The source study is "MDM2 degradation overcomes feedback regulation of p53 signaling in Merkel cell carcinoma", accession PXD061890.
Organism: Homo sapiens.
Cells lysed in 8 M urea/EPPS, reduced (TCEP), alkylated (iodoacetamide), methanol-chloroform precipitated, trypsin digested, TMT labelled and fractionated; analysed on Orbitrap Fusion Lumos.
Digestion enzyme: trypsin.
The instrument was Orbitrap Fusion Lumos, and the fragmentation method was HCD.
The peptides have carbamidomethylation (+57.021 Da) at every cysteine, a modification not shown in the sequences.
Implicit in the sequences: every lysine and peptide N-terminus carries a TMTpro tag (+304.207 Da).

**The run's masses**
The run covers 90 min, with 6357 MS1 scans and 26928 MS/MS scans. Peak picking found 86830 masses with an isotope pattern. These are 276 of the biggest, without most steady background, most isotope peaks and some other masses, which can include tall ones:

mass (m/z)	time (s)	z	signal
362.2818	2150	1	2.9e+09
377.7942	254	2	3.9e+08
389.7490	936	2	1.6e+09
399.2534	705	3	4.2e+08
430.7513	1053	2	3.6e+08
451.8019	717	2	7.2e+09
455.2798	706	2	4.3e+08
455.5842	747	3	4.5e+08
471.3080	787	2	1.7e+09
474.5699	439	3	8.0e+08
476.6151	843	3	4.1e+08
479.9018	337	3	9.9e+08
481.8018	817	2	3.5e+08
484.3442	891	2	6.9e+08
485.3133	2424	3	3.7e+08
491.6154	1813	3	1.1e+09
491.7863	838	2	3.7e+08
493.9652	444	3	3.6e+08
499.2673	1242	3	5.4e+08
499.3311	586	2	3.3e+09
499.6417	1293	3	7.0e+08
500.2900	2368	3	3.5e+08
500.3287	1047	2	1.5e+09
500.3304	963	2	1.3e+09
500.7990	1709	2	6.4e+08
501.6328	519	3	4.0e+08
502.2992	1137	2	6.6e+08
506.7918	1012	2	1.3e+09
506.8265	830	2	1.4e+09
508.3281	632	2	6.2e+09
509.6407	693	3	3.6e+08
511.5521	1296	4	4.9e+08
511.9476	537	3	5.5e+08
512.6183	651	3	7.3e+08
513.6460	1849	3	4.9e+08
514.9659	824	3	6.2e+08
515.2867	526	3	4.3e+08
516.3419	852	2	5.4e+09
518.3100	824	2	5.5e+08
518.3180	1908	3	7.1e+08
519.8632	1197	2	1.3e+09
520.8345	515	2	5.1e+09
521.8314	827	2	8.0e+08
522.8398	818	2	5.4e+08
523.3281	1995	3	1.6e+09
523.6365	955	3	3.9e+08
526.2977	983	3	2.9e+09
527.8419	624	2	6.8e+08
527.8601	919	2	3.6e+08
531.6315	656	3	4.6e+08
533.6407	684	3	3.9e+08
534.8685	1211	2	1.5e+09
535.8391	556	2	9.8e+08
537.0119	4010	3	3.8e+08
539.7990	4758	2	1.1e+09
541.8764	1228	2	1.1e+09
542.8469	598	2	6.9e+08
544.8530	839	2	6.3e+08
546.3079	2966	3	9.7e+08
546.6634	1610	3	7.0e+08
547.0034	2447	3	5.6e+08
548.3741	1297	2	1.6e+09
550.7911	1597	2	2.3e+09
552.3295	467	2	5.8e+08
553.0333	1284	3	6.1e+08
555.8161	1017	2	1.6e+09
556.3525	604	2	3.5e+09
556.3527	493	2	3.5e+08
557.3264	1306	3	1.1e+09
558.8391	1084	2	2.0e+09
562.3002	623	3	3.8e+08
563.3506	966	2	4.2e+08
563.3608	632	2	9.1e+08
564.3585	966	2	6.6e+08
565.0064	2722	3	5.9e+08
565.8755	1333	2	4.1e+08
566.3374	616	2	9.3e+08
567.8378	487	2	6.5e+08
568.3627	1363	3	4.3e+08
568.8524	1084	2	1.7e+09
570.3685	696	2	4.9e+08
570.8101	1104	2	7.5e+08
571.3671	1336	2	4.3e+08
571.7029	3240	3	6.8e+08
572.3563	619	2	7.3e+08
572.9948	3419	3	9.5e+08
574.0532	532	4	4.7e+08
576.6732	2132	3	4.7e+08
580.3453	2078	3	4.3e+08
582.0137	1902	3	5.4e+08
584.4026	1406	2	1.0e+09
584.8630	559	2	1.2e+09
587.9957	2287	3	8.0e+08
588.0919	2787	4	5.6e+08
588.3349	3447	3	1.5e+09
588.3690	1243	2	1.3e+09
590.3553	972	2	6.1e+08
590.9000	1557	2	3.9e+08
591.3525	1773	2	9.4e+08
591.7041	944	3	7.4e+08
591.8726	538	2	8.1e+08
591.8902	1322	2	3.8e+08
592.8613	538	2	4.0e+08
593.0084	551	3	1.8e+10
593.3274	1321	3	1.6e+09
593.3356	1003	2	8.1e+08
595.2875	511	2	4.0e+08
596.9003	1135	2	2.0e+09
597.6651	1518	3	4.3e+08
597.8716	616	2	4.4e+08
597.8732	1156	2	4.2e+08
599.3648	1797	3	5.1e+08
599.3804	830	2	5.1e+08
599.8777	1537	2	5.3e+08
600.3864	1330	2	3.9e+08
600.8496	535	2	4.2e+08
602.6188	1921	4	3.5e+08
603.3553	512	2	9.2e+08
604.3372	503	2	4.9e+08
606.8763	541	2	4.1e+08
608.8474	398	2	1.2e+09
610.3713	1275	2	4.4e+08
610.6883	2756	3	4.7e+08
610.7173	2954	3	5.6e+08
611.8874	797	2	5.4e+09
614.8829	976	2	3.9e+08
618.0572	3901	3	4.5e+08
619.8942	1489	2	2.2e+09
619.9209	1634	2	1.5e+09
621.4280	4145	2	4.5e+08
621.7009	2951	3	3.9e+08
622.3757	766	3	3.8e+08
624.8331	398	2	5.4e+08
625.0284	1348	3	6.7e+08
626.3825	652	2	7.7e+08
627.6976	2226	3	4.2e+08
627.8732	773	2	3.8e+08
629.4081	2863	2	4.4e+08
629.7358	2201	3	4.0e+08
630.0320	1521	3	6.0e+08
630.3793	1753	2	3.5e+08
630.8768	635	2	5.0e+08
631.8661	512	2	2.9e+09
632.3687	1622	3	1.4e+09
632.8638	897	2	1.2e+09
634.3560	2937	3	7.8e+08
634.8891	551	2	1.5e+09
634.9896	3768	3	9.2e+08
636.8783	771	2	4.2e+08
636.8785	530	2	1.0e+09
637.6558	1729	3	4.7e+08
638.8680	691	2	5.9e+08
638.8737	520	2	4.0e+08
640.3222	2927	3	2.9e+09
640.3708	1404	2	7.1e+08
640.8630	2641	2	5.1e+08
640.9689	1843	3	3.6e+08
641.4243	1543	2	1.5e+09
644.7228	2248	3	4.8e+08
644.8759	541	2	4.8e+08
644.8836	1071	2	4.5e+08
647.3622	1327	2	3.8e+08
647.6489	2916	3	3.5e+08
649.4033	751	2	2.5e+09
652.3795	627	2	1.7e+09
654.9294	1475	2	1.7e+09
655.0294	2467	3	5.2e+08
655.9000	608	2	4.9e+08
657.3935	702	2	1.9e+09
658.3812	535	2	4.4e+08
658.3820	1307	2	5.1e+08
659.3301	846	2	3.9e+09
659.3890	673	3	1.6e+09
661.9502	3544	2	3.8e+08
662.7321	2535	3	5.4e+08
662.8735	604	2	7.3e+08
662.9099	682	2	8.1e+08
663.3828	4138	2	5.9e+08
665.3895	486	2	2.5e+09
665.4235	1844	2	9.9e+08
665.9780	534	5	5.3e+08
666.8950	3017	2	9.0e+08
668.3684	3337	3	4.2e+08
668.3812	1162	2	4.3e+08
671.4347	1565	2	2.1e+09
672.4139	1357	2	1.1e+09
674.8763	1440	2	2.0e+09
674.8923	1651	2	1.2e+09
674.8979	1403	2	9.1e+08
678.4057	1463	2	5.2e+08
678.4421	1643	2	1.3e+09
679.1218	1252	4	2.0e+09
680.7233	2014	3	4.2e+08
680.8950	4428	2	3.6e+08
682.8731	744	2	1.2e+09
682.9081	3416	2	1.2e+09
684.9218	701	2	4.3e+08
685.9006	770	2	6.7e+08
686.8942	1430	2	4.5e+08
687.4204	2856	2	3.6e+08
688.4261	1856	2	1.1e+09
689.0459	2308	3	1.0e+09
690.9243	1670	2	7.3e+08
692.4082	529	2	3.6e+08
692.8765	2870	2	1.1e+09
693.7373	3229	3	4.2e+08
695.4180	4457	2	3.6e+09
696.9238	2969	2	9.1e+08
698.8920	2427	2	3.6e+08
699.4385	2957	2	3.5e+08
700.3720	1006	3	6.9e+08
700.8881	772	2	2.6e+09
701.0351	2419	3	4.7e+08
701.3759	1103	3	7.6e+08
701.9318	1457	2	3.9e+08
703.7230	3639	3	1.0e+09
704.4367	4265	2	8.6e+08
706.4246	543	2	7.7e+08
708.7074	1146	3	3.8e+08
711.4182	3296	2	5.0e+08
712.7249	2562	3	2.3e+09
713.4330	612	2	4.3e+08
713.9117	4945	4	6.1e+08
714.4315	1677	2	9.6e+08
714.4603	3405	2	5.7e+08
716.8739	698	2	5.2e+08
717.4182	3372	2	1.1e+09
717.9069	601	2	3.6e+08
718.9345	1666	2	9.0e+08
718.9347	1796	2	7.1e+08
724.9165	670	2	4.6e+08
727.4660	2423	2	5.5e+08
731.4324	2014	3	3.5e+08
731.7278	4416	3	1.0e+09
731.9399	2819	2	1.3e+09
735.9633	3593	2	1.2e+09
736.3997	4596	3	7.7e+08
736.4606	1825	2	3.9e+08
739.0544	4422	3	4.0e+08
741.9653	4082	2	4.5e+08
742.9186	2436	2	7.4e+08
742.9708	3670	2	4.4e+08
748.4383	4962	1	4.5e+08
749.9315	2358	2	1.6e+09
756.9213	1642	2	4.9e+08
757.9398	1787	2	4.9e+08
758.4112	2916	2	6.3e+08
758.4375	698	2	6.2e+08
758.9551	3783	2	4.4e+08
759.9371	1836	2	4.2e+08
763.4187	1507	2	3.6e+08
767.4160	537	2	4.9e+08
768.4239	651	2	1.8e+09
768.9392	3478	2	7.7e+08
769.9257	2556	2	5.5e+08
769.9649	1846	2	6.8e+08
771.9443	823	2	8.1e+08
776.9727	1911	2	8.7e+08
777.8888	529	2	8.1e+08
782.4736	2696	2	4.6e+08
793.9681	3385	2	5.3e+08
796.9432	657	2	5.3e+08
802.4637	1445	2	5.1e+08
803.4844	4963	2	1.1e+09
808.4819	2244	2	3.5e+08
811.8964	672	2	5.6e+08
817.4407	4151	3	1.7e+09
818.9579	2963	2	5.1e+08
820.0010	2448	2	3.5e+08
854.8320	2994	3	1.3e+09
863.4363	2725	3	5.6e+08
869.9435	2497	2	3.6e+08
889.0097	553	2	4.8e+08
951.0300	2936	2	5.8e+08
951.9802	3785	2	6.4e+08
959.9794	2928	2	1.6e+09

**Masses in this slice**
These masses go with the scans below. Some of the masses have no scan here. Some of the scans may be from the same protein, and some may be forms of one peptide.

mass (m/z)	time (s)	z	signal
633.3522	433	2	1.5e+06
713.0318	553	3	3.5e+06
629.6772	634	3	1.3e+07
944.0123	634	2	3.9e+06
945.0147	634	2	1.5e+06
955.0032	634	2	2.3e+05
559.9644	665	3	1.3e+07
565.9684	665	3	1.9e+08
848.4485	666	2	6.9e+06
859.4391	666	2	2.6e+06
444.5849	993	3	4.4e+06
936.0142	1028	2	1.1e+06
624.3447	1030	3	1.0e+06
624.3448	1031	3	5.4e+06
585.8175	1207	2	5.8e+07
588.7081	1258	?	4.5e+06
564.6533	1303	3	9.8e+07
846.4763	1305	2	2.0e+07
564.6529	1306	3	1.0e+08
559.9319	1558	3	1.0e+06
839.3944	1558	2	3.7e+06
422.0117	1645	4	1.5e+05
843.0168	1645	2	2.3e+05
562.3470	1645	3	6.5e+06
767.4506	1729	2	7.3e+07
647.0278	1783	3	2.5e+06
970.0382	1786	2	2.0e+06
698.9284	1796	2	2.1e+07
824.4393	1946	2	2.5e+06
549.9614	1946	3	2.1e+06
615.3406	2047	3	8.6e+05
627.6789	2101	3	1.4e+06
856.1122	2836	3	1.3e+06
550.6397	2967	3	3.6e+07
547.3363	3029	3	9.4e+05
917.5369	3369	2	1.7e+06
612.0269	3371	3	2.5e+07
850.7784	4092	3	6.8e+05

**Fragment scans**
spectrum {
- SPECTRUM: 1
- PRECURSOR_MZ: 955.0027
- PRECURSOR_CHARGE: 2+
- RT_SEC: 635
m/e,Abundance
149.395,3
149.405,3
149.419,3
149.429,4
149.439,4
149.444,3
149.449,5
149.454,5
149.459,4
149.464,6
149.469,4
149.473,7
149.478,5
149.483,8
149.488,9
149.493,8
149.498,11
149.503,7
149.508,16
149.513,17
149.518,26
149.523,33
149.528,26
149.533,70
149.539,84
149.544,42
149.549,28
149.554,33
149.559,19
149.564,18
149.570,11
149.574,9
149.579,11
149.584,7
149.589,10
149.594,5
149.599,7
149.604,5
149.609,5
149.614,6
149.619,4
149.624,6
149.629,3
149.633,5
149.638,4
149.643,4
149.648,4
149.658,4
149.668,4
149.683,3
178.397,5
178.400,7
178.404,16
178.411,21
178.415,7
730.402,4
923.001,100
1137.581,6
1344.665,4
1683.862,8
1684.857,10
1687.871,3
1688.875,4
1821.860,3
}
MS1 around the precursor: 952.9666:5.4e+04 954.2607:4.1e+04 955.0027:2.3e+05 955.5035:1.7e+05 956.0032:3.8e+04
Annotation:
- p-CH4SO++, 923.001
- b9-CH4SO, 1137.581
- y10, 1344.665
Putative peptide: M(ox)IGQATAADQEK plus a sodium ion in place of a proton (+21.982 Da), site not determined
P(correct): 0.40
From: Protein AF1q (MLLT11, Q13015), if the peptide is right

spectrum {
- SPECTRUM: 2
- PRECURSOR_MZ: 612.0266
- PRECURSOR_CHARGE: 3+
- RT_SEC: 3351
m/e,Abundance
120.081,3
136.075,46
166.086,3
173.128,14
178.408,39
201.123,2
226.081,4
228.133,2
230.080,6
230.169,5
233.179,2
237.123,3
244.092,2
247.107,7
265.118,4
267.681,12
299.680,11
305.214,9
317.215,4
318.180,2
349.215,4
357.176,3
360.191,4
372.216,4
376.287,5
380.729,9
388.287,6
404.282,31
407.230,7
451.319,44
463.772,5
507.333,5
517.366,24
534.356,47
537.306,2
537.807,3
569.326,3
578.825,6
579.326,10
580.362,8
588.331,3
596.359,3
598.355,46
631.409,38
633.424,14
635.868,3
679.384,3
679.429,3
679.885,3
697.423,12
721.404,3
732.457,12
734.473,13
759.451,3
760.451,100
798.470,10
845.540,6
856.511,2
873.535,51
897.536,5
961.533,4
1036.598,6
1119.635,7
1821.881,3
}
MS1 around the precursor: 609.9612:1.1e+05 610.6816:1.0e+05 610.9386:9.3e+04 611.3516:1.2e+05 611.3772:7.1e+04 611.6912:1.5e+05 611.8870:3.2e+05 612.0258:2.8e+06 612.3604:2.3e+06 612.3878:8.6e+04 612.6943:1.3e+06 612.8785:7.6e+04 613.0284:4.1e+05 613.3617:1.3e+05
Annotation:
- Imm-Y, 136.075
- internal TV-CO, 173.128
- internal TV, 201.123
- internal NE-H2O, 226.081
- internal LN, 228.133
- internal YT-CO, 237.123
- internal NE, 244.092
- internal YT-H2O, 247.107
- internal YT, 265.118
- y2-CH4SO++, 267.681
- y2++, 299.680
- intact tag, 305.214
- y3-CH4SO++, 317.215
- y3++, 349.215
- internal LNE, 357.176
- a1, 376.287
- b1, 404.282
- y1, 451.319
- b2, 517.366
- y2-CH4SO, 534.356
- y6++, 537.807
- y2, 598.355
- b3, 631.409
- y3-CH4SO, 633.424
- y3, 697.423
- a4, 732.457
- y4-CH4SO, 734.473
- b4, 760.451
- y4, 798.470
- a5, 845.540
- b5-NH3, 856.511
- b5, 873.535
- y5-CH4SO, 897.536
- y5, 961.533
- b6, 1036.598
- b7-H2O, 1119.635
Putative peptide: VLNELYTVM(ox)K
P(correct): 0.99
From: SLIT-ROBO Rho GTPase-activating protein 1 (SRGAP1, Q7Z6B7)

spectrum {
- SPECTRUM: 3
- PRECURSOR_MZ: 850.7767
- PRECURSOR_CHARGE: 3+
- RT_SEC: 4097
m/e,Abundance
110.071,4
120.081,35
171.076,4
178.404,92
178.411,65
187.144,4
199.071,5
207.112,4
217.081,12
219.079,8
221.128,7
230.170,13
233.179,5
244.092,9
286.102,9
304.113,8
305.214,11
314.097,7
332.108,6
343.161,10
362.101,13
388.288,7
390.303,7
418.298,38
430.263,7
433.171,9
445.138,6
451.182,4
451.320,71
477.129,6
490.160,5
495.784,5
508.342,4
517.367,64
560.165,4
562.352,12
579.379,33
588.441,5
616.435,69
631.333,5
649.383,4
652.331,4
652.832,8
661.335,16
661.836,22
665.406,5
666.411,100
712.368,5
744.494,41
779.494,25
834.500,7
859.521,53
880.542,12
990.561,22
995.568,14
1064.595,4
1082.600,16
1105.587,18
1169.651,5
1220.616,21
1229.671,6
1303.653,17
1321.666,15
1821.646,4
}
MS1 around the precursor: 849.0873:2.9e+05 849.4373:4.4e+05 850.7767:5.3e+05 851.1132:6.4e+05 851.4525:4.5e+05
Annotation:
- Imm-F, 120.081
- internal DT-H2O, 199.071
- internal DT, 217.081
- internal QD, 244.092
- internal SDT-H2O, 286.102
- internal SDT, 304.113
- intact tag, 305.214
- internal DDT-H2O, 314.097
- internal DDT, 332.108
- internal VQD, 343.161
- internal DMD, 362.101
- a1, 390.303
- b1, 418.298
- internal DTFS, 451.182
- y1, 451.320
- internal DMDD, 477.129
- internal QDMD, 490.160
- b2, 517.367
- y2-NH3, 562.352
- y2, 579.379
- a3, 588.441
- b3, 616.435
- y3-NH3, 649.383
- y3, 666.411
- b4, 744.494
- y4, 779.494
- b5, 859.521
- y5, 880.542
- b6, 990.561
- y6, 995.568
- y7-H2O, 1064.595
- y7, 1082.600
- b7, 1105.587
- b8, 1220.616
- y8, 1229.671
- b9-H2O, 1303.653
- b9, 1321.666
Putative peptide: IVVQDMDDTFSDTLSQK
P(correct): 0.99
From: SLIT-ROBO Rho GTPase-activating protein 1 (SRGAP1, Q7Z6B7)

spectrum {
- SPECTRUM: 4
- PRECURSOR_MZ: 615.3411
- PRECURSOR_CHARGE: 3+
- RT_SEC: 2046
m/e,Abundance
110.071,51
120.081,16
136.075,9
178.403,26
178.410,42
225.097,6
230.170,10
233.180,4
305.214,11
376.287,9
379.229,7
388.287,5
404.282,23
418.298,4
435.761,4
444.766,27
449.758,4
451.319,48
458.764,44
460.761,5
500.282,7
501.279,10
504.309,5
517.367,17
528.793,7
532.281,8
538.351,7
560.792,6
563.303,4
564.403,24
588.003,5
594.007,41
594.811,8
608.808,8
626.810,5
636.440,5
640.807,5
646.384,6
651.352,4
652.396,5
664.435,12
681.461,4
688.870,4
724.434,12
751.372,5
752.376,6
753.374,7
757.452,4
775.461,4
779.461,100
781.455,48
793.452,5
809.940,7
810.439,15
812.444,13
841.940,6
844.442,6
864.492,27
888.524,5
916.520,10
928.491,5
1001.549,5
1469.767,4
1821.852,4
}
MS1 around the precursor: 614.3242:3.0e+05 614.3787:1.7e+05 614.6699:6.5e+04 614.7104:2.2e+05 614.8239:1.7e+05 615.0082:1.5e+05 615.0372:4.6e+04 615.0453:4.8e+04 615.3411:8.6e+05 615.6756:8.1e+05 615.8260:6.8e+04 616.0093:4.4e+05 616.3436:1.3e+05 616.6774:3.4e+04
Annotation:
- Imm-H, 110.071
- Imm-F, 120.081
- intact tag, 305.214
- a1, 376.287
- b1, 404.282
- b5-H2O++, 449.758
- y1, 451.319
- b5++, 458.764
- b2, 517.367
- b6++, 532.281
- b7++, 560.792
- y2, 564.403
- p-CH4SO+++, 594.007
- a3, 636.440
- b8++, 640.807
- b3, 664.435
- y3, 724.434
- b4, 779.461
- y4, 781.455
- y5-CH4SO, 864.492
- a5, 888.524
- b5, 916.520
- y5, 928.491
- y6-CH4SO, 1001.549
Putative peptide: VLFDHM(ox)GCLK
P(correct): 0.99
From: DNA topoisomerase 2-beta (TOP2B, Q02880)

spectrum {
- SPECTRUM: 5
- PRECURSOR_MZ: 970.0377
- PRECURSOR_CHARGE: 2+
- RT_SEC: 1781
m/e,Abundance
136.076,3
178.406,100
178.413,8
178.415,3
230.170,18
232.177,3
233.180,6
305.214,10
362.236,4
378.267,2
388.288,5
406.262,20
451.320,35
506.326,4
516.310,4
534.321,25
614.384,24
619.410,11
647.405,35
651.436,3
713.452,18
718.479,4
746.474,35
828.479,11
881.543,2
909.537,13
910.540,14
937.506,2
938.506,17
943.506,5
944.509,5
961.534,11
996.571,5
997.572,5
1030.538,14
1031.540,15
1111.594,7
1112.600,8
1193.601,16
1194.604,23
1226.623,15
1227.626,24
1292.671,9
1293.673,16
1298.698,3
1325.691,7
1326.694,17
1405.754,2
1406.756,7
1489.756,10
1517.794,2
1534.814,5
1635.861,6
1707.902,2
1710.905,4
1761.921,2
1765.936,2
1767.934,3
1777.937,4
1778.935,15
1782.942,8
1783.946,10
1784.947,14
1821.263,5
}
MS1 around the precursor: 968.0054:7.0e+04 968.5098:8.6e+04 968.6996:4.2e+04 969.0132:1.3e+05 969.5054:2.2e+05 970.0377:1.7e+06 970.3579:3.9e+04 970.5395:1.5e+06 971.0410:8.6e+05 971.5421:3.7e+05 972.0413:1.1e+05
Annotation:
- Imm-Y, 136.076
- intact tag, 305.214
- a1, 378.267
- b1, 406.262
- y1, 451.320
- a2, 506.326
- b2-H2O, 516.310
- b2, 534.321
- y2, 614.384
- a3, 619.410
- b3, 647.405
- y3, 713.452
- a4, 718.479
- b4, 746.474
- y4, 828.479
- a5, 881.543
- b5, 909.537
- b5 M+1, 910.540
- y5, 943.506
- y5 M+1, 944.509
- p-NH3++, 961.534
- b6, 996.571
- b6 M+1, 997.572
- y6, 1030.538
- y6 M+1, 1031.540
- b7, 1111.594
- b7 M+1, 1112.600
- y7, 1193.601
- y7 M+1, 1194.604
- b8, 1226.623
- y8, 1292.671
- b9, 1325.691
- y9, 1405.754
Putative peptide: TQIVYSDDVYK
P(correct): 0.99
From: Negative elongation factor E (NELFE, P18615)

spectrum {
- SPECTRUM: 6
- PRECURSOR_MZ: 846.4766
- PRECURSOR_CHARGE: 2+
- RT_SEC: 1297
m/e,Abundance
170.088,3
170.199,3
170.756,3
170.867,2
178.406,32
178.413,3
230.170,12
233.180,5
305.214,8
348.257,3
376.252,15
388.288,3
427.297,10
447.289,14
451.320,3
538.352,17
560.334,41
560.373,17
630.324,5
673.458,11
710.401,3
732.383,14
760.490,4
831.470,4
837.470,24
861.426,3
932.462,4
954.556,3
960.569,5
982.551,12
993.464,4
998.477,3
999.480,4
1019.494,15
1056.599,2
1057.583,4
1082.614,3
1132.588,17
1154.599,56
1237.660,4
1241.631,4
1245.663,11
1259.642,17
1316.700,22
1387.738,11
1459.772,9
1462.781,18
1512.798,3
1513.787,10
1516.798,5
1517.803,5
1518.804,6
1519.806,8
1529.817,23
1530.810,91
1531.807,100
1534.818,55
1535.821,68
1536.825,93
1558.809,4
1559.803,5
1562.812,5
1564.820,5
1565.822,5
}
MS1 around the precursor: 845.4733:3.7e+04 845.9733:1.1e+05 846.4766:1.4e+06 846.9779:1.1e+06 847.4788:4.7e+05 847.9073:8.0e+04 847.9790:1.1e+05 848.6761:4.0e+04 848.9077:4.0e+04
Annotation:
- intact tag, 305.214
- a1, 348.257
- b1, 376.252
- b2, 447.289
- y1, 451.320
- y2, 538.352
- b3, 560.373
- b4, 673.458
- y4, 732.383
- b5, 760.490
- p-H2O++, 837.470
- y5, 861.426
- y6, 932.462
- b7, 960.569
- y7, 1019.494
- y8, 1132.588
- b9, 1154.599
- b10, 1241.631
- y9, 1245.663
- y10, 1316.700
Putative peptide: AAIISAEGDSK with a sodium ion in place of a proton (+21.982 Da) (unlocalised)
P(correct): 0.90
From: Prohibitin 1 (PHB1, P35232)

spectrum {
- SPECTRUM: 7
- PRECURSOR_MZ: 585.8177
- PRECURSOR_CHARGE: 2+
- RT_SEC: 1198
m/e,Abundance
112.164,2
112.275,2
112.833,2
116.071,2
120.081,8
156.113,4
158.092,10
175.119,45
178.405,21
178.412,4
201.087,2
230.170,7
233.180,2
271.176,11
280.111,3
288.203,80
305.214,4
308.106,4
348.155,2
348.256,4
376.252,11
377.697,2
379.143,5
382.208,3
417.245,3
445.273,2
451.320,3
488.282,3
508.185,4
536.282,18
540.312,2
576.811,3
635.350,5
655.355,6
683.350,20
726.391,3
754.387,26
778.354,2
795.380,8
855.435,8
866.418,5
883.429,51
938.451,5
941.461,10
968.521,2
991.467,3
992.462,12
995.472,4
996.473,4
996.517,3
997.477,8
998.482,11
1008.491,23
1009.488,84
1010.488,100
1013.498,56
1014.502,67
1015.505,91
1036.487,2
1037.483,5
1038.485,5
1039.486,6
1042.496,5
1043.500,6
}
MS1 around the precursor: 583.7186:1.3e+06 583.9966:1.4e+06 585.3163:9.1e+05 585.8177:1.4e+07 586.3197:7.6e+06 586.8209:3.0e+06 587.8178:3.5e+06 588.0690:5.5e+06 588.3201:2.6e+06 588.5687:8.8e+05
Annotation:
- Imm-F, 120.081
- y1-NH3, 158.092
- y1, 175.119
- y2-NH3, 271.176
- y2, 288.203
- intact tag, 305.214
- internal FAE, 348.155
- a1, 348.256
- b1, 376.252
- internal CFA, 379.143
- y3, 417.245
- y4, 488.282
- internal CFAE, 508.185
- b2, 536.282
- p-H2O++, 576.811
- y5, 635.350
- a3, 655.355
- b3, 683.350
- a4, 726.391
- b4, 754.387
- y6-NH3, 778.354
- y6, 795.380
- a5, 855.435
- b5, 883.429
- a6, 968.521
- b6, 996.517
Putative peptide: ACFAELR
P(correct): 0.99
From: 2'-5'-oligoadenylate synthase 3 (OAS3, Q9Y6K5)

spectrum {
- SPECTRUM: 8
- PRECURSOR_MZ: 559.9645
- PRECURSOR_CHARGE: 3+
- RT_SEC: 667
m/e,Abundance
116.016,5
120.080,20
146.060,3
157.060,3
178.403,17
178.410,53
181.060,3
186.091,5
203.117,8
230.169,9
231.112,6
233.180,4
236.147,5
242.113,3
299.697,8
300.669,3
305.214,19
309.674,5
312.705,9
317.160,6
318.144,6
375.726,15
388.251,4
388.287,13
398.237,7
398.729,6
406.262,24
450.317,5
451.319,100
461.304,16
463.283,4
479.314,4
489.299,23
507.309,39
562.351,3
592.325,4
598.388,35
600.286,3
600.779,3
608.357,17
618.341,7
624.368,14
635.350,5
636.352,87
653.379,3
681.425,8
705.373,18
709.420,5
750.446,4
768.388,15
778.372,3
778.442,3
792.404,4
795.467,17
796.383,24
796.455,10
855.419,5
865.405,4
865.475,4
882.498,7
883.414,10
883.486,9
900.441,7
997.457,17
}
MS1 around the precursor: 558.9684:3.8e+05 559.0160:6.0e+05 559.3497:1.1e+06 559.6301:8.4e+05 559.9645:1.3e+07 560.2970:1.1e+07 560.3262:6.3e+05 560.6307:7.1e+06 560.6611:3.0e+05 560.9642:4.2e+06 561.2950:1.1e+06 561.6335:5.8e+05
Annotation:
- Imm-F, 120.080
- internal T(-h2o)F-CO, 203.117
- internal T(-h2o)F, 231.112
- y2++, 299.697
- intact tag, 305.214
- y4++, 398.237
- b1, 406.262
- y1, 451.319
- a2, 479.314
- b2-H2O, 489.299
- b2, 507.309
- y2, 598.388
- a3, 608.357
- b3-H2O, 618.341
- b3, 636.352
- y3, 681.425
- a4, 768.388
- b4-H2O, 778.372
- y4-NH3, 778.442
- y4, 795.467
- b4, 796.383
- a5, 855.419
- b5-H2O, 865.405
- y5-NH3, 865.475
- y5, 882.498
- b5, 883.414
- b6, 997.457
Putative peptide: TTECSNT(-h2o)FK
P(correct): 0.90
From: WD40 repeat-containing protein SMU1 (SMU1, Q2TAY7)

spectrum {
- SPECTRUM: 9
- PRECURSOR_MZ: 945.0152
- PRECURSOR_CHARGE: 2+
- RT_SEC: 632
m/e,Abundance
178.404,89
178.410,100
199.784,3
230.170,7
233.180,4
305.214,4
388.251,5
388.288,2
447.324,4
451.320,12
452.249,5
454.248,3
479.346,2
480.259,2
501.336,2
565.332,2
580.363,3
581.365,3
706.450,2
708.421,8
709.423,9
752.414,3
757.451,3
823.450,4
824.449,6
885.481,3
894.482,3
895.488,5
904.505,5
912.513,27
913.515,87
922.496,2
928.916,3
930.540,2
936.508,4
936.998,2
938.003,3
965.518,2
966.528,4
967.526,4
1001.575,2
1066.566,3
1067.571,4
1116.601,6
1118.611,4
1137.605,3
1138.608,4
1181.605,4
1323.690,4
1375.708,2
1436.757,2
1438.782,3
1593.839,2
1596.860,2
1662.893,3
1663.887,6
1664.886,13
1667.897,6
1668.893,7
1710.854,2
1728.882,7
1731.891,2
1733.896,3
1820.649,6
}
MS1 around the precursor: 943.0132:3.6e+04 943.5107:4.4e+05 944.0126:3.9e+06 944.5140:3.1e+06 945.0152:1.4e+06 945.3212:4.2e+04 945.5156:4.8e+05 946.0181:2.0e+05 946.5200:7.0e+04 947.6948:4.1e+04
Annotation:
- intact tag, 305.214
- y1, 451.320
- b1, 452.249
- b2-CH4SO, 501.336
- b2, 565.332
- y2, 580.363
- y2 M+1, 581.365
- y3, 708.421
- y3 M+1, 709.423
- b5-CH4SO, 757.451
- y4, 823.450
- y4 M+1, 824.449
- y5, 894.482
- y5 M+1, 895.488
- b6, 922.496
- y6, 965.518
- y6 M+1, 966.528
- y6 M+2, 967.526
- y7, 1066.566
- y7 M+1, 1067.571
- y8, 1137.605
- y8 M+1, 1138.608
Putative peptide: M(ox)IGQATAADQEK picked at isotope +2
P(correct): 0.90
From: Protein AF1q (MLLT11, Q13015)

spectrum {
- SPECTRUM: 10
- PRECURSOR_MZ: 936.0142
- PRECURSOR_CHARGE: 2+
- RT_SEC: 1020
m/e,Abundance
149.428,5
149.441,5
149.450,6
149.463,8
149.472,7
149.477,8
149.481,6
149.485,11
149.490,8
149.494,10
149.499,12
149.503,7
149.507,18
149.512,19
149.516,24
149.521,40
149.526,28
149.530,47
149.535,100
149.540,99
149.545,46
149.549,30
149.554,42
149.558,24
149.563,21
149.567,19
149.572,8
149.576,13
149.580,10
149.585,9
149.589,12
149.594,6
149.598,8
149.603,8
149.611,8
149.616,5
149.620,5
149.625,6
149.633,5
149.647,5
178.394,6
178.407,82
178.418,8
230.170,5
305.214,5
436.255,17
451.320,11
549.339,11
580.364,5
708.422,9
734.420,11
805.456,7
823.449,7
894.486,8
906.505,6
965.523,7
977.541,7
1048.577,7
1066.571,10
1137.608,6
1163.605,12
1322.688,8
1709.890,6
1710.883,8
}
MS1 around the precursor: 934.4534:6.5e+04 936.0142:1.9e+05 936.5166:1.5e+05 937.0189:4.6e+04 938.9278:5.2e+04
Annotation:
- intact tag, 305.214
- b1, 436.255
- y1, 451.320
- b2, 549.339
- y2, 580.364
- y3, 708.422
- b4, 734.420
- b5, 805.456
- y4, 823.449
- y5, 894.486
- b6, 906.505
- y6, 965.523
- b7, 977.541
- b8, 1048.577
- y7, 1066.571
- y8, 1137.608
- b9, 1163.605
- y10, 1322.688
Putative peptide: MIGQATAADQEK
P(correct): 0.90
From: Protein AF1q (MLLT11, Q13015)

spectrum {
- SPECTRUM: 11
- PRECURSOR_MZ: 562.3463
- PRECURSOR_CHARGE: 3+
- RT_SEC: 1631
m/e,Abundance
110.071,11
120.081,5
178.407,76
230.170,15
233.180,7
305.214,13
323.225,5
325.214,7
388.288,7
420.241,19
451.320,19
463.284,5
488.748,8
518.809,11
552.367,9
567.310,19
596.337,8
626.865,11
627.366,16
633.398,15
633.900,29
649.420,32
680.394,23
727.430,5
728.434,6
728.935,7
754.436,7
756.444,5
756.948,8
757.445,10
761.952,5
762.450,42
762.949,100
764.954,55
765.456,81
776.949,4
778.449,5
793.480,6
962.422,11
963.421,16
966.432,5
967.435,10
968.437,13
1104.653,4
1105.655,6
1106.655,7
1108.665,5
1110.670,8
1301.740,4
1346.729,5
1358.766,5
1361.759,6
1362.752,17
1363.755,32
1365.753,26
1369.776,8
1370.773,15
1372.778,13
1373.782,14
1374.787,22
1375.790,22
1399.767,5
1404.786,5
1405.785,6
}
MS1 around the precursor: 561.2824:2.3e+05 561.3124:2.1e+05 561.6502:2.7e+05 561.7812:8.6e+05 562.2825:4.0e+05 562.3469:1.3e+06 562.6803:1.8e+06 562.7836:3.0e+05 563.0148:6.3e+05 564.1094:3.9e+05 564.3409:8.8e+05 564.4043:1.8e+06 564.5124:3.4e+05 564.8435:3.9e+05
Annotation:
- Imm-F, 120.081
- intact tag, 305.214
- y3++, 325.214
- b1, 420.241
- y1, 451.320
- b6++, 518.809
- y2, 552.367
- b2, 567.310
- y8++, 633.398
- y3, 649.420
- b3, 680.394
- b4, 793.480
Putative peptide: DFIISRPTK
P(correct): 0.99
From: 2'-5'-oligoadenylate synthase 3 (OAS3, Q9Y6K5)

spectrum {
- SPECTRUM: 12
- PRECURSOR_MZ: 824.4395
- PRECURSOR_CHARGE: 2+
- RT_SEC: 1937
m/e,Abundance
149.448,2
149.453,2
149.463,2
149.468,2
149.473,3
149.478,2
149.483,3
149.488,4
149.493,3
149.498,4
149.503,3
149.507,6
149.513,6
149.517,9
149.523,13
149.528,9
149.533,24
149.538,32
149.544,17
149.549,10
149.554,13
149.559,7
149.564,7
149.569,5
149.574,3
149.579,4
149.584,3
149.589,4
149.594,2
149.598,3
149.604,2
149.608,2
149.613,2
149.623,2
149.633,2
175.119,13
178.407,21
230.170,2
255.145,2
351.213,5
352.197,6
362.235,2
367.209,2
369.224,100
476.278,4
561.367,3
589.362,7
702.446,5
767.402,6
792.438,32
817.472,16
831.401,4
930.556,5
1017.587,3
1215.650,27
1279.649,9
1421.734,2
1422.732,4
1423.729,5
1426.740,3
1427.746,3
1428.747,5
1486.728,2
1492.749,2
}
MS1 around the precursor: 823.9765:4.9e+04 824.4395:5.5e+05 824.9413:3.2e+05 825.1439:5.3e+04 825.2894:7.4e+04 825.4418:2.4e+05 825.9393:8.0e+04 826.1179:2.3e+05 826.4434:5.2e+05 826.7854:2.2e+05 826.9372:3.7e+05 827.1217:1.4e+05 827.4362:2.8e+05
Annotation:
- y1, 175.119
- y2-NH3, 255.145
- y3-H2O, 351.213
- y3-NH3, 352.197
- b1, 362.235
- y3, 369.224
- b2, 476.278
- a3, 561.367
- b3, 589.362
- b4, 702.446
- y7-CH4SO, 767.402
- p-CH4SO++, 792.438
- b5, 817.472
- y7, 831.401
- b6, 930.556
- b7, 1017.587
- b9-CH4SO, 1215.650
- b9, 1279.649
Putative peptide: GNIIDLSM(ox)DPPR
P(correct): 0.99
From: Negative elongation factor E (NELFE, P18615)

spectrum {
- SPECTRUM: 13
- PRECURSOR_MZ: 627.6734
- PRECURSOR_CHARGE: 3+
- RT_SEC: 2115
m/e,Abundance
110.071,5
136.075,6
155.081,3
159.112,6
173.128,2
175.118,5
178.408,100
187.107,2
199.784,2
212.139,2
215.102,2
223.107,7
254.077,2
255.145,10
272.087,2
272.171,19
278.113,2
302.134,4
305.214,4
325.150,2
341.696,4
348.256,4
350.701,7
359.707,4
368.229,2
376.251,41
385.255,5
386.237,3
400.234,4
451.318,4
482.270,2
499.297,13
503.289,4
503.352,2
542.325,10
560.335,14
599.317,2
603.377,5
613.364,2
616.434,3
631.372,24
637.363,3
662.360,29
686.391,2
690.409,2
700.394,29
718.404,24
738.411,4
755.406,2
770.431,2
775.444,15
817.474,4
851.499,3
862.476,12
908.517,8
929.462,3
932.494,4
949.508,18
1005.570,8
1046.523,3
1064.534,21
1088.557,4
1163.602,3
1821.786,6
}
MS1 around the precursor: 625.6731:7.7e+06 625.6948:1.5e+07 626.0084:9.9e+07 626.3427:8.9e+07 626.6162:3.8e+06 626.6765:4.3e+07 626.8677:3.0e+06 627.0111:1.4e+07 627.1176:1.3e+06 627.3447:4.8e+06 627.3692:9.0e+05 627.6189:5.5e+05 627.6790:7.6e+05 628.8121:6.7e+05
Annotation:
- Imm-Y, 136.075
- internal SV-CO, 159.112
- y1, 175.118
- internal SV, 187.107
- internal VD, 215.102
- y2-NH3, 255.145
- y2, 272.171
- internal YN, 278.113
- internal SVD, 302.134
- intact tag, 305.214
- a1, 348.256
- y3-NH3, 368.229
- b1, 376.251
- y3, 385.255
- y4-NH3, 482.270
- y4, 499.297
- b3-H2O, 542.325
- b3, 560.335
- a4, 603.377
- b4-H2O, 613.364
- b4, 631.372
- y5, 662.360
- a5, 690.409
- b5-H2O, 700.394
- b5, 718.404
- y6, 775.444
- b6, 817.474
- y7, 862.476
- b7, 932.494
- y8, 949.508
- y9-H2O, 1046.523
- y9, 1064.534
- b9-H2O, 1088.557
- y10, 1163.602
Putative peptide: APSASVDSSLYNLPR
P(correct): 0.99
From: GRB2-associated-binding protein 1 (GAB1, Q13480)

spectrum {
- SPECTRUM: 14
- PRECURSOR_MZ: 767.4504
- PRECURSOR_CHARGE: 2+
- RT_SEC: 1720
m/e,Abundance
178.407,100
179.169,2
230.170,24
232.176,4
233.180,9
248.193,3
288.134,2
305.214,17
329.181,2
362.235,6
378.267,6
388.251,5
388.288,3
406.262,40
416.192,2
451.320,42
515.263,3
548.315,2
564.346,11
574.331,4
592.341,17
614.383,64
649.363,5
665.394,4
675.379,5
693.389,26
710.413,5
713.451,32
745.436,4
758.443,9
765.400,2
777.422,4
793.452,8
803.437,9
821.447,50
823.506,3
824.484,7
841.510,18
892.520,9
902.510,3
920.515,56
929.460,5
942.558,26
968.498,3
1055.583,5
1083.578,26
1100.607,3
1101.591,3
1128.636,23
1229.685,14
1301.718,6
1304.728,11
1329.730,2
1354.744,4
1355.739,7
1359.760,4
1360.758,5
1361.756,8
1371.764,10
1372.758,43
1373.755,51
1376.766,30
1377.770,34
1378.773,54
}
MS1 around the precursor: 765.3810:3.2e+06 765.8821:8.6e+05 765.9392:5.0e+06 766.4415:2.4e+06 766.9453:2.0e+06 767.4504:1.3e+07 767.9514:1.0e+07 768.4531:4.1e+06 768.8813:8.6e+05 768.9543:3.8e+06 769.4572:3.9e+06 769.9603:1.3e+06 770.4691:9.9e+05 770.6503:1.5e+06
Annotation:
- internal WT, 288.134
- intact tag, 305.214
- internal TQV, 329.181
- a1, 378.267
- b1, 406.262
- internal WTQ, 416.192
- y1, 451.320
- internal WTQV, 515.263
- a2, 564.346
- b2-H2O, 574.331
- b2, 592.341
- y2, 614.383
- a3, 665.394
- b3-H2O, 675.379
- b3, 693.389
- y3, 713.451
- p-H2O++, 758.443
- a4, 793.452
- b4-H2O, 803.437
- b4, 821.447
- y4-NH3, 824.484
- y4, 841.510
- a5, 892.520
- b5-H2O, 902.510
- b5, 920.515
- y5, 942.558
- a6, 1055.583
- b6, 1083.578
- y6, 1128.636
Putative peptide: TWTQVYK
P(correct): 0.99
From: DNA topoisomerase 2-beta (TOP2B, Q02880)

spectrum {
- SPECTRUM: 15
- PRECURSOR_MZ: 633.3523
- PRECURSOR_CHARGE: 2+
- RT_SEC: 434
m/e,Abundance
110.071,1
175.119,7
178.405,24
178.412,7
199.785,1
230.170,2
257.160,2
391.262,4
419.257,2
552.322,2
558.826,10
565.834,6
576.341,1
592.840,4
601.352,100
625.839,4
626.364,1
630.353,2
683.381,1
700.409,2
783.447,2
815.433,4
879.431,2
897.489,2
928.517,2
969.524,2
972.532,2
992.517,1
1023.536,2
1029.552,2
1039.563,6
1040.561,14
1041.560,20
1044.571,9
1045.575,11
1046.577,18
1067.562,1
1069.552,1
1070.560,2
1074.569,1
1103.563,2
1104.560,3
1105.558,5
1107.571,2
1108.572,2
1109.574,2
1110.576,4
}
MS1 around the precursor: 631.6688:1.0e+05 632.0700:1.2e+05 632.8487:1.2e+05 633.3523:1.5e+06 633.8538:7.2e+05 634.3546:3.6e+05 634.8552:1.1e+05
Annotation:
- y1, 175.119
- y2-NH3, 257.160
- a1, 391.262
- b1, 419.257
- p-CH4SO++, 601.352
- b3-CH4SO, 630.353
- y6-NH3, 683.381
- y6, 700.409
- y7-CH4SO, 783.447
- b5-CH4SO, 815.433
- b5, 879.431
- b6-CH4SO, 928.517
- b6, 992.517
Putative peptide: NM(ox)QGQIVR
P(correct): 0.85
From: WD40 repeat-containing protein SMU1 (SMU1, Q2TAY7)

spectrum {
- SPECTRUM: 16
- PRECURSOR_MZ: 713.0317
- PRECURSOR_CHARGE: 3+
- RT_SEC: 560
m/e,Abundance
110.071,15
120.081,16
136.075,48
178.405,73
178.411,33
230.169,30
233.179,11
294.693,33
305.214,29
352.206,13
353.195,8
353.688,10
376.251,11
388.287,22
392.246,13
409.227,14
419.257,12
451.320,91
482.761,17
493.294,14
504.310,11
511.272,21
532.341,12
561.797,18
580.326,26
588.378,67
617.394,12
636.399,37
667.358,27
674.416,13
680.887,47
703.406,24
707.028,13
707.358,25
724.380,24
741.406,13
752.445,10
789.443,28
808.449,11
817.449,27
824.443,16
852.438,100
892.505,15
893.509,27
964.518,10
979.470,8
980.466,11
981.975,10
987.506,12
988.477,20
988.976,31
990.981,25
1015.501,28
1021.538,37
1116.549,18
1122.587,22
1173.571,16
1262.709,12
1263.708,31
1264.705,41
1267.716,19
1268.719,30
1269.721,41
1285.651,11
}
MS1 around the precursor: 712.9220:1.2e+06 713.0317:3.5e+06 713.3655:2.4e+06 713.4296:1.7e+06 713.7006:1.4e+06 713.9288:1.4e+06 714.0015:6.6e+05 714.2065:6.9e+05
Annotation:
- Imm-H, 110.071
- Imm-F, 120.081
- Imm-Y, 136.075
- y2++, 294.693
- intact tag, 305.214
- y3++, 352.206
- b1, 392.246
- y4++, 409.227
- y1, 451.320
- y5++, 482.761
- b2, 493.294
- y6++, 511.272
- y7++, 561.797
- b3, 580.326
- y2, 588.378
- b4, 667.358
- y3, 703.406
- p-H2O+++, 707.028
- y9++, 707.358
- b5, 724.380
- y4, 817.449
- a6, 824.443
- b6, 852.438
- y5, 964.518
- a7, 987.506
- b7, 1015.501
- y6, 1021.538
- b8, 1116.549
- y7, 1122.587
- b9, 1173.571
- y8, 1285.651
Putative peptide: STSSGQYTGFNDHK
P(correct): 0.99
From: SLIT-ROBO Rho GTPase-activating protein 1 (SRGAP1, Q7Z6B7)

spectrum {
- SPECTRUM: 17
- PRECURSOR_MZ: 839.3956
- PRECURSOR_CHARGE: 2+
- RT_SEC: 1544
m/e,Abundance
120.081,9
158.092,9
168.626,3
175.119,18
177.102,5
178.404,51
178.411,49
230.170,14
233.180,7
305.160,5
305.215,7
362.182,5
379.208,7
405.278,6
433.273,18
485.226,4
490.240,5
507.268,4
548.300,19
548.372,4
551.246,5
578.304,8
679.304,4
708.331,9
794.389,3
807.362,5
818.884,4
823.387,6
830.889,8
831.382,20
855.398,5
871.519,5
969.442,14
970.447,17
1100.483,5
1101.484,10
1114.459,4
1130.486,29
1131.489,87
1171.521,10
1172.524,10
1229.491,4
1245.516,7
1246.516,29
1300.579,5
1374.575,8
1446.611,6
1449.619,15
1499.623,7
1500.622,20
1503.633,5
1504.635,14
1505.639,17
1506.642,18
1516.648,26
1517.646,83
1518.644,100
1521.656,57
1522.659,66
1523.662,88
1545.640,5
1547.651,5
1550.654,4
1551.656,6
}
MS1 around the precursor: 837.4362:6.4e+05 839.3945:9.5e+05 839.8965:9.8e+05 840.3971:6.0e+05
Annotation:
- Imm-F, 120.081
- y1-NH3, 158.092
- y1, 175.119
- y2-NH3, 305.160
- intact tag, 305.215
- y3-NH3, 362.182
- y3, 379.208
- a1, 405.278
- b1, 433.273
- y4-NH3, 490.240
- y4, 507.268
- b2, 548.300
- y5, 578.304
- b3, 708.331
- y7, 823.387
- b4, 855.398
- b5, 969.442
- y8, 970.447
- b6, 1100.483
- y9, 1130.486
- b7, 1171.521
- b7 M+1, 1172.524
- y10, 1245.516
Putative peptide: QDCFNMAQGFR
P(correct): 0.99
From: 2'-5'-oligoadenylate synthase 3 (OAS3, Q9Y6K5)

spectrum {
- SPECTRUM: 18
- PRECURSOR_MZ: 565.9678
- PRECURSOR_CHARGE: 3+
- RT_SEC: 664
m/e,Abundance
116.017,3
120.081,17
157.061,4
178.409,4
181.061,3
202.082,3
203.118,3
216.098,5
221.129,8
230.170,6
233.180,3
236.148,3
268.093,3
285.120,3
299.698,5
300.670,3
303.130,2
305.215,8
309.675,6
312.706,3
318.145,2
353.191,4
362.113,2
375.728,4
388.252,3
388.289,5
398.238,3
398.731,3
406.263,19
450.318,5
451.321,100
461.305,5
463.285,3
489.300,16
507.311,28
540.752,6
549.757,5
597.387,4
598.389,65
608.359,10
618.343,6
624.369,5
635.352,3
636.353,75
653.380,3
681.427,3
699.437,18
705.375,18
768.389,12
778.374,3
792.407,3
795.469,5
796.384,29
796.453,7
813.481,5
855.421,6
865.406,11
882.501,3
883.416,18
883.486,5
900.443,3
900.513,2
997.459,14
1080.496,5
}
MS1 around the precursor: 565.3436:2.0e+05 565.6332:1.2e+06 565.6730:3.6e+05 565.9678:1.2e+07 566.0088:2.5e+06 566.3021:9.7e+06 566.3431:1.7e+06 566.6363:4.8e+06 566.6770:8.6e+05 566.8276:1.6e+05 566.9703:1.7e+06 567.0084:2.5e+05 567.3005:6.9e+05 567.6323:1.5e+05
Compared with scan 8, this peptide measures about 18.01 Da heavier. Shared peaks include that scan's b2, b3, b4, b5, b6, y1, y2 and y2++. Moved by the same mass: scan 8's y3 to 699.437, y4 to 813.481, y5 to 900.513.
Annotation:
- Imm-F, 120.081
- internal SN, 202.082
- internal NT, 216.098
- internal SNT-H2O, 285.120
- y2++, 299.698
- internal SNT, 303.130
- intact tag, 305.215
- internal CSN, 362.113
- y4-H2O++, 398.238
- y4-NH3++, 398.731
- b1, 406.263
- y1, 451.321
- b2-H2O, 489.300
- b2, 507.311
- y2, 598.389
- a3, 608.359
- b3-H2O, 618.343
- b3, 636.353
- y3-H2O, 681.427
- y3, 699.437
- a4, 768.389
- b4-H2O, 778.374
- y4-H2O, 795.469
- b4, 796.384
- y4-NH3, 796.453
- y4, 813.481
- a5, 855.421
- b5-H2O, 865.406
- y5-H2O, 882.501
- b5, 883.416
- y5-NH3, 883.486
- y5, 900.513
- b6, 997.459
- b7-H2O, 1080.496
Putative peptide: TTECSNTFK
P(correct): 0.99
From: WD40 repeat-containing protein SMU1 (SMU1, Q2TAY7)

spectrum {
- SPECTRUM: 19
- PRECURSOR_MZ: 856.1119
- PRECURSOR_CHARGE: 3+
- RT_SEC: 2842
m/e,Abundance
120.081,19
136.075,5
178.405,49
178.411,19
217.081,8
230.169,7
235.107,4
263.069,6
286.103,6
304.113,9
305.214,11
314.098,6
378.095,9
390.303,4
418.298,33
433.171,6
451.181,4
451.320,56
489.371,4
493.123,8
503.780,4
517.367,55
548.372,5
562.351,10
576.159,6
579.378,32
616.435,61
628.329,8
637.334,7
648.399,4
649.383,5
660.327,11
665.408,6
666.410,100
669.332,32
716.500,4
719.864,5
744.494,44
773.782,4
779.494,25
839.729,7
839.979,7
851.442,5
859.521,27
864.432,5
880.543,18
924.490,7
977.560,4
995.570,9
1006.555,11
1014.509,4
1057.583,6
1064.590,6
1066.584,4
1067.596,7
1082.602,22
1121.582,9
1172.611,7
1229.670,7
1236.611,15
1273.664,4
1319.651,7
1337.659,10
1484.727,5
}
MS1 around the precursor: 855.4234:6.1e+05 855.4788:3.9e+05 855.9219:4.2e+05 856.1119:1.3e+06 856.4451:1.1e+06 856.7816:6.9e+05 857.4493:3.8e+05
Relative to scan 3, this peptide measures about 16.01 Da heavier. Shared peaks include that scan's y1, y2, y3, y4, y5, y6, y7 and y8. Moved by the same mass: that scan's b6 to 1006.555, b7 to 1121.582, b8 to 1236.611, b9 to 1337.659.
Annotation:
- Imm-F, 120.081
- internal DT, 217.081
- internal FS, 235.107
- internal DM(ox), 263.069
- internal SDT-H2O, 286.103
- internal SDT, 304.113
- intact tag, 305.214
- internal DM(ox)D, 378.095
- a1, 390.303
- b1, 418.298
- internal DTFS, 451.181
- y1, 451.320
- a2, 489.371
- internal DM(ox)DD, 493.123
- b2, 517.367
- y2-NH3, 562.351
- y2, 579.378
- b3, 616.435
- y3-H2O, 648.399
- y3-NH3, 649.383
- y3, 666.410
- a4, 716.500
- b4, 744.494
- y4, 779.494
- b5, 859.521
- y5, 880.543
- y6-H2O, 977.560
- y6, 995.570
- b6, 1006.555
- b7-CH4SO, 1057.583
- y7-H2O, 1064.590
- y7, 1082.602
- b7, 1121.582
- b8-CH4SO, 1172.611
- y8, 1229.670
- b8, 1236.611
- b9-CH4SO, 1273.664
- b9-H2O, 1319.651
- b9, 1337.659
- b10, 1484.727
Putative peptide: IVVQDM(ox)DDTFSDTLSQK
P(correct): 0.99
From: SLIT-ROBO Rho GTPase-activating protein 1 (SRGAP1, Q7Z6B7)

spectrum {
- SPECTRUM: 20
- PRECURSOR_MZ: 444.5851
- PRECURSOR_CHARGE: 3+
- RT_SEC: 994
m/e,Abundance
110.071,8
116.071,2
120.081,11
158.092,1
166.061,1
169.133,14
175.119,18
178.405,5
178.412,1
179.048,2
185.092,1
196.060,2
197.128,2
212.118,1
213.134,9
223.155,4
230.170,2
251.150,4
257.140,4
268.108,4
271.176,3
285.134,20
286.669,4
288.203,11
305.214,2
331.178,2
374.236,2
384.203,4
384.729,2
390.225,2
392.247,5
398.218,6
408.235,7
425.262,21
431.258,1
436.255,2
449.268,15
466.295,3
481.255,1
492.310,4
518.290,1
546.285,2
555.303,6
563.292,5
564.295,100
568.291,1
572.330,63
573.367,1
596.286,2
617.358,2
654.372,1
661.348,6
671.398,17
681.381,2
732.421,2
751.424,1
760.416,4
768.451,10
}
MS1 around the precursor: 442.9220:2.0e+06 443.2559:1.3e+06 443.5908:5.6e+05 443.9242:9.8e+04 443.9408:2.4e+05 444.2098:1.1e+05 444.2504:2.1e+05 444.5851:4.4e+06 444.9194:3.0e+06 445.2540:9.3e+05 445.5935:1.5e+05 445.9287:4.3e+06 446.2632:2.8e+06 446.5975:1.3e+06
Annotation:
- Imm-H, 110.071
- Imm-F, 120.081
- y1-NH3, 158.092
- internal PV-CO, 169.133
- y1, 175.119
- internal PV, 197.128
- y3++, 213.134
- internal HI-CO, 223.155
- internal HI, 251.150
- internal FH-CO, 257.140
- y2-NH3, 271.176
- internal FH, 285.134
- y4++, 286.669
- y2, 288.203
- intact tag, 305.214
- internal VFH, 384.203
- y6++, 384.729
- b1, 392.247
- internal FHI, 398.218
- y3-NH3, 408.235
- y3, 425.262
- b2-H2O, 431.258
- b2, 449.268
- internal PVFH, 481.255
- b3-H2O, 546.285
- y4-NH3, 555.303
- b3, 564.295
- y4, 572.330
- y5-NH3, 654.372
- b4, 661.348
- y5, 671.398
- a5, 732.421
- y6-NH3, 751.424
- b5, 760.416
- y6, 768.451
Putative peptide: SGDPVFHIR
P(correct): 0.99
From: SLIT-ROBO Rho GTPase-activating protein 1 (SRGAP1, Q7Z6B7)

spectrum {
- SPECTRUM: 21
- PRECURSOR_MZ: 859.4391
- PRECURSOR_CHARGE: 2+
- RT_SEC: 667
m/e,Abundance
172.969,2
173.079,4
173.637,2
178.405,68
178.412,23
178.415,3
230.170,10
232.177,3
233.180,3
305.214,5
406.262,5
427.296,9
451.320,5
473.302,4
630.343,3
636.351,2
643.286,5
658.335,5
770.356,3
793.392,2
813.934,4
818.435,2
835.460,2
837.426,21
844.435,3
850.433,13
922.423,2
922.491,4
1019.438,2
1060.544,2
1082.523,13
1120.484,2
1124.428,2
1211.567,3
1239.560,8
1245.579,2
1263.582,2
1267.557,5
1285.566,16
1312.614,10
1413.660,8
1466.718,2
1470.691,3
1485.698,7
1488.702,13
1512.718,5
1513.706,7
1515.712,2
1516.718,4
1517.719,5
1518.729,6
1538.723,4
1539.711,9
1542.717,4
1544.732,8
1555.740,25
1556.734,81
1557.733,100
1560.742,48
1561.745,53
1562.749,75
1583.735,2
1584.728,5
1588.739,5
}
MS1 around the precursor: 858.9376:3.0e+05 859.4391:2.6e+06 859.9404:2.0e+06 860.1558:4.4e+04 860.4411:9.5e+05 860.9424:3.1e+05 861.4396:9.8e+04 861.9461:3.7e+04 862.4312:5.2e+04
Annotation: none made
Putative peptide: no reliable match

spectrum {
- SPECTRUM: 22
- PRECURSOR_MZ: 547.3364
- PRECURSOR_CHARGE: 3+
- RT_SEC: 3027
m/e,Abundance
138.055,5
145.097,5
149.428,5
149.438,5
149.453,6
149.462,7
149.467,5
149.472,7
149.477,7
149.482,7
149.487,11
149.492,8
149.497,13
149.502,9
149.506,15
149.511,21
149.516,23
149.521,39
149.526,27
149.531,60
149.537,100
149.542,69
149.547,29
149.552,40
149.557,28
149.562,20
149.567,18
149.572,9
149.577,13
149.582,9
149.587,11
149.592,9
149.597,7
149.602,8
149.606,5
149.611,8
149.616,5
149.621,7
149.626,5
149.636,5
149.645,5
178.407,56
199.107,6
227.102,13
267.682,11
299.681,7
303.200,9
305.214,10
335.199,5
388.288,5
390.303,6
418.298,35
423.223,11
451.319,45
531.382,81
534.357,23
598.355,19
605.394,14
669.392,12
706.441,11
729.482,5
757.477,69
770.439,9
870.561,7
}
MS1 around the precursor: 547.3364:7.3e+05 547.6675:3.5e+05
Annotation:
- y2-CH4SO++, 267.682
- y2++, 299.681
- y3-CH4SO++, 303.200
- intact tag, 305.214
- y3++, 335.199
- a1, 390.303
- b1, 418.298
- y1, 451.319
- b2, 531.382
- y2-CH4SO, 534.357
- y2, 598.355
- y3-CH4SO, 605.394
- y3, 669.392
- y4-CH4SO, 706.441
- a4, 729.482
- b4, 757.477
- y4, 770.439
- b5, 870.561
Putative peptide: IIPEITAM(ox)K
P(correct): 0.99
From: DNA topoisomerase 2-beta (TOP2B, Q02880)

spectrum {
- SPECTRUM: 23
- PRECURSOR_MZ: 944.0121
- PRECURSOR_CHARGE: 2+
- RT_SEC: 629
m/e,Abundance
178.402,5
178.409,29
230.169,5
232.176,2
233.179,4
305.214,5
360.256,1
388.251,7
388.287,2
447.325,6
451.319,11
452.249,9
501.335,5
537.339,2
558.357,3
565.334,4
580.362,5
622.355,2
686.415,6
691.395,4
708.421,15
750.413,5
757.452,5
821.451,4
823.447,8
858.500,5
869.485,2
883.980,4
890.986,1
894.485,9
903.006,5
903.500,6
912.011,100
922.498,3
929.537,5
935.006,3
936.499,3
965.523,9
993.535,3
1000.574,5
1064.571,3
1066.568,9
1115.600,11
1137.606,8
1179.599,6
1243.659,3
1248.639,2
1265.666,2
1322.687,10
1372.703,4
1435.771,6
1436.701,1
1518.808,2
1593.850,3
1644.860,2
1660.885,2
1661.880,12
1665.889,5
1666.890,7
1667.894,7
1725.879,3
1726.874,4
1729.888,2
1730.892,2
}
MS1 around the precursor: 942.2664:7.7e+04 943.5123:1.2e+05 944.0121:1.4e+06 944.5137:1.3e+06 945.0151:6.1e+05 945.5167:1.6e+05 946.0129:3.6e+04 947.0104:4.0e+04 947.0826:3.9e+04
Against scan 10, the neutral mass is about 16.00 Da heavier. The peaks in common include that scan's y2, y3, y4, y5, y6, y7, y8 and y10. Moved by the same mass: that scan's b1 to 452.249, b2 to 565.334, b4 to 750.413, b5 to 821.451, b6 to 922.498.
Annotation:
- intact tag, 305.214
- y1, 451.319
- b1, 452.249
- b2-CH4SO, 501.335
- a2, 537.339
- b3-CH4SO, 558.357
- b2, 565.334
- y2, 580.362
- b3, 622.355
- b4-CH4SO, 686.415
- y3-NH3, 691.395
- y3, 708.421
- b4, 750.413
- b5-CH4SO, 757.452
- b5, 821.451
- y4, 823.447
- b6-CH4SO, 858.500
- y5, 894.485
- p-CH4SO++, 912.011
- b6, 922.498
- b7-CH4SO, 929.537
- p-H2O++, 935.006
- y6, 965.523
- b7, 993.535
- b8-CH4SO, 1000.574
- b8, 1064.571
- y7, 1066.568
- b9-CH4SO, 1115.600
- y8, 1137.606
- b9, 1179.599
- b10-CH4SO, 1243.659
- y9-NH3, 1248.639
- y9, 1265.666
- y10, 1322.687
- b11-CH4SO, 1372.703
- y11, 1435.771
- b11, 1436.701
Putative peptide: M(ox)IGQATAADQEK
P(correct): 0.99
From: Protein AF1q (MLLT11, Q13015)

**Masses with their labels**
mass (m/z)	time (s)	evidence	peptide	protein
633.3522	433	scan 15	NM(ox)QGQIVR	SMU1
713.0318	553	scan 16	STSSGQYTGFNDHK	SRGAP1
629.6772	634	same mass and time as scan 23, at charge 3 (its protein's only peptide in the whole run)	M(ox)IGQATAADQEK	MLLT11 (rests on one peptide)
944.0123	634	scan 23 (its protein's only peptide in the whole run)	M(ox)IGQATAADQEK	MLLT11 (rests on one peptide)
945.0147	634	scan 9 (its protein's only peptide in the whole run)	M(ox)IGQATAADQEK picked at isotope +2	MLLT11 (rests on one peptide)
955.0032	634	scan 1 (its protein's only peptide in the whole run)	M(ox)IGQATAADQEK plus a sodium ion in place of a proton (+21.982 Da), site not determined (only a guess)	MLLT11, if the peptide is right (rests on one peptide)
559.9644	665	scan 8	TTECSNT(-h2o)FK	SMU1
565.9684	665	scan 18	TTECSNTFK	SMU1
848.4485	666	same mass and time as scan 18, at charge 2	TTECSNTFK	SMU1
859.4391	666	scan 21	unknown	-
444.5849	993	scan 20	SGDPVFHIR	SRGAP1
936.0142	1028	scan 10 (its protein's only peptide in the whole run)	MIGQATAADQEK	MLLT11 (rests on one peptide)
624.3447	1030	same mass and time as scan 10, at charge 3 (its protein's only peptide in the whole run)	MIGQATAADQEK	MLLT11 (rests on one peptide)
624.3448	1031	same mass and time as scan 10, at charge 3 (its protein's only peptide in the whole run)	MIGQATAADQEK	MLLT11 (rests on one peptide)
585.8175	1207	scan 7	ACFAELR	OAS3
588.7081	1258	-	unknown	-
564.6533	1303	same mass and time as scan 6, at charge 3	AAIISAEGDSK with a sodium ion in place of a proton (+21.982 Da) (unlocalised)	PHB1
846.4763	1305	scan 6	AAIISAEGDSK plus a sodium ion in place of a proton (+21.982 Da), site not determined	PHB1
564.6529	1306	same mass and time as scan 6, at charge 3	AAIISAEGDSK with a sodium ion in place of a proton (+21.982 Da); the site is not settled	PHB1
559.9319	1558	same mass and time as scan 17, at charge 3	QDCFNMAQGFR	OAS3
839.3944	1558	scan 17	QDCFNMAQGFR	OAS3
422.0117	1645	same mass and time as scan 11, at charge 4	DFIISRPTK	OAS3
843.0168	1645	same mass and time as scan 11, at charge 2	DFIISRPTK	OAS3
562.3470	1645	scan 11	DFIISRPTK	OAS3
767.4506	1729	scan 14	TWTQVYK	TOP2B
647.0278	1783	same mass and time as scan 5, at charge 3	TQIVYSDDVYK	NELFE
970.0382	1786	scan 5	TQIVYSDDVYK	NELFE
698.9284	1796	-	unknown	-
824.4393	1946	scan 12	GNIIDLSM(ox)DPPR	NELFE
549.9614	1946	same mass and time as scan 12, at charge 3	GNIIDLSM(ox)DPPR	NELFE
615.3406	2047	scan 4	VLFDHM(ox)GCLK	TOP2B
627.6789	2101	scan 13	APSASVDSSLYNLPR	GAB1
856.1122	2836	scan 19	IVVQDM(ox)DDTFSDTLSQK	SRGAP1
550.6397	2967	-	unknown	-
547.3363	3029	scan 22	IIPEITAM(ox)K	TOP2B
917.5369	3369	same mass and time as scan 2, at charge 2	VLNELYTVM(ox)K	SRGAP1
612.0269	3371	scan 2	VLNELYTVM(ox)K	SRGAP1
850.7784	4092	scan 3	IVVQDMDDTFSDTLSQK	SRGAP1

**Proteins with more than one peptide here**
- Scans 2, 3, 16, 19 and 20: 4 peptides of SLIT-ROBO Rho GTPase-activating protein 1 (SRGAP1, Q7Z6B7). These scans cover residues 157-166, 196-204, 797-813 and 938-951 of its 1085 residues.
- Scans 4, 14 and 22: 3 peptides of DNA topoisomerase 2-beta (TOP2B, Q02880). These scans cover residues 951-957, 1022-1031 and 1242-1250 of its 1626 residues.
- Scans 5 and 12: 2 peptides of Negative elongation factor E (NELFE, P18615). These scans cover residues 284-295 and 363-373 of its 380 residues.
- Scans 7, 11 and 17: 3 peptides of 2'-5'-oligoadenylate synthase 3 (OAS3, Q9Y6K5). These scans cover residues 581-587, 646-656 and 933-941 of its 1087 residues.
- Scans 8, 15 and 18: 2 peptides of WD40 repeat-containing protein SMU1 (SMU1, Q2TAY7). These scans cover residues 380-388 and 426-433 of its 513 residues.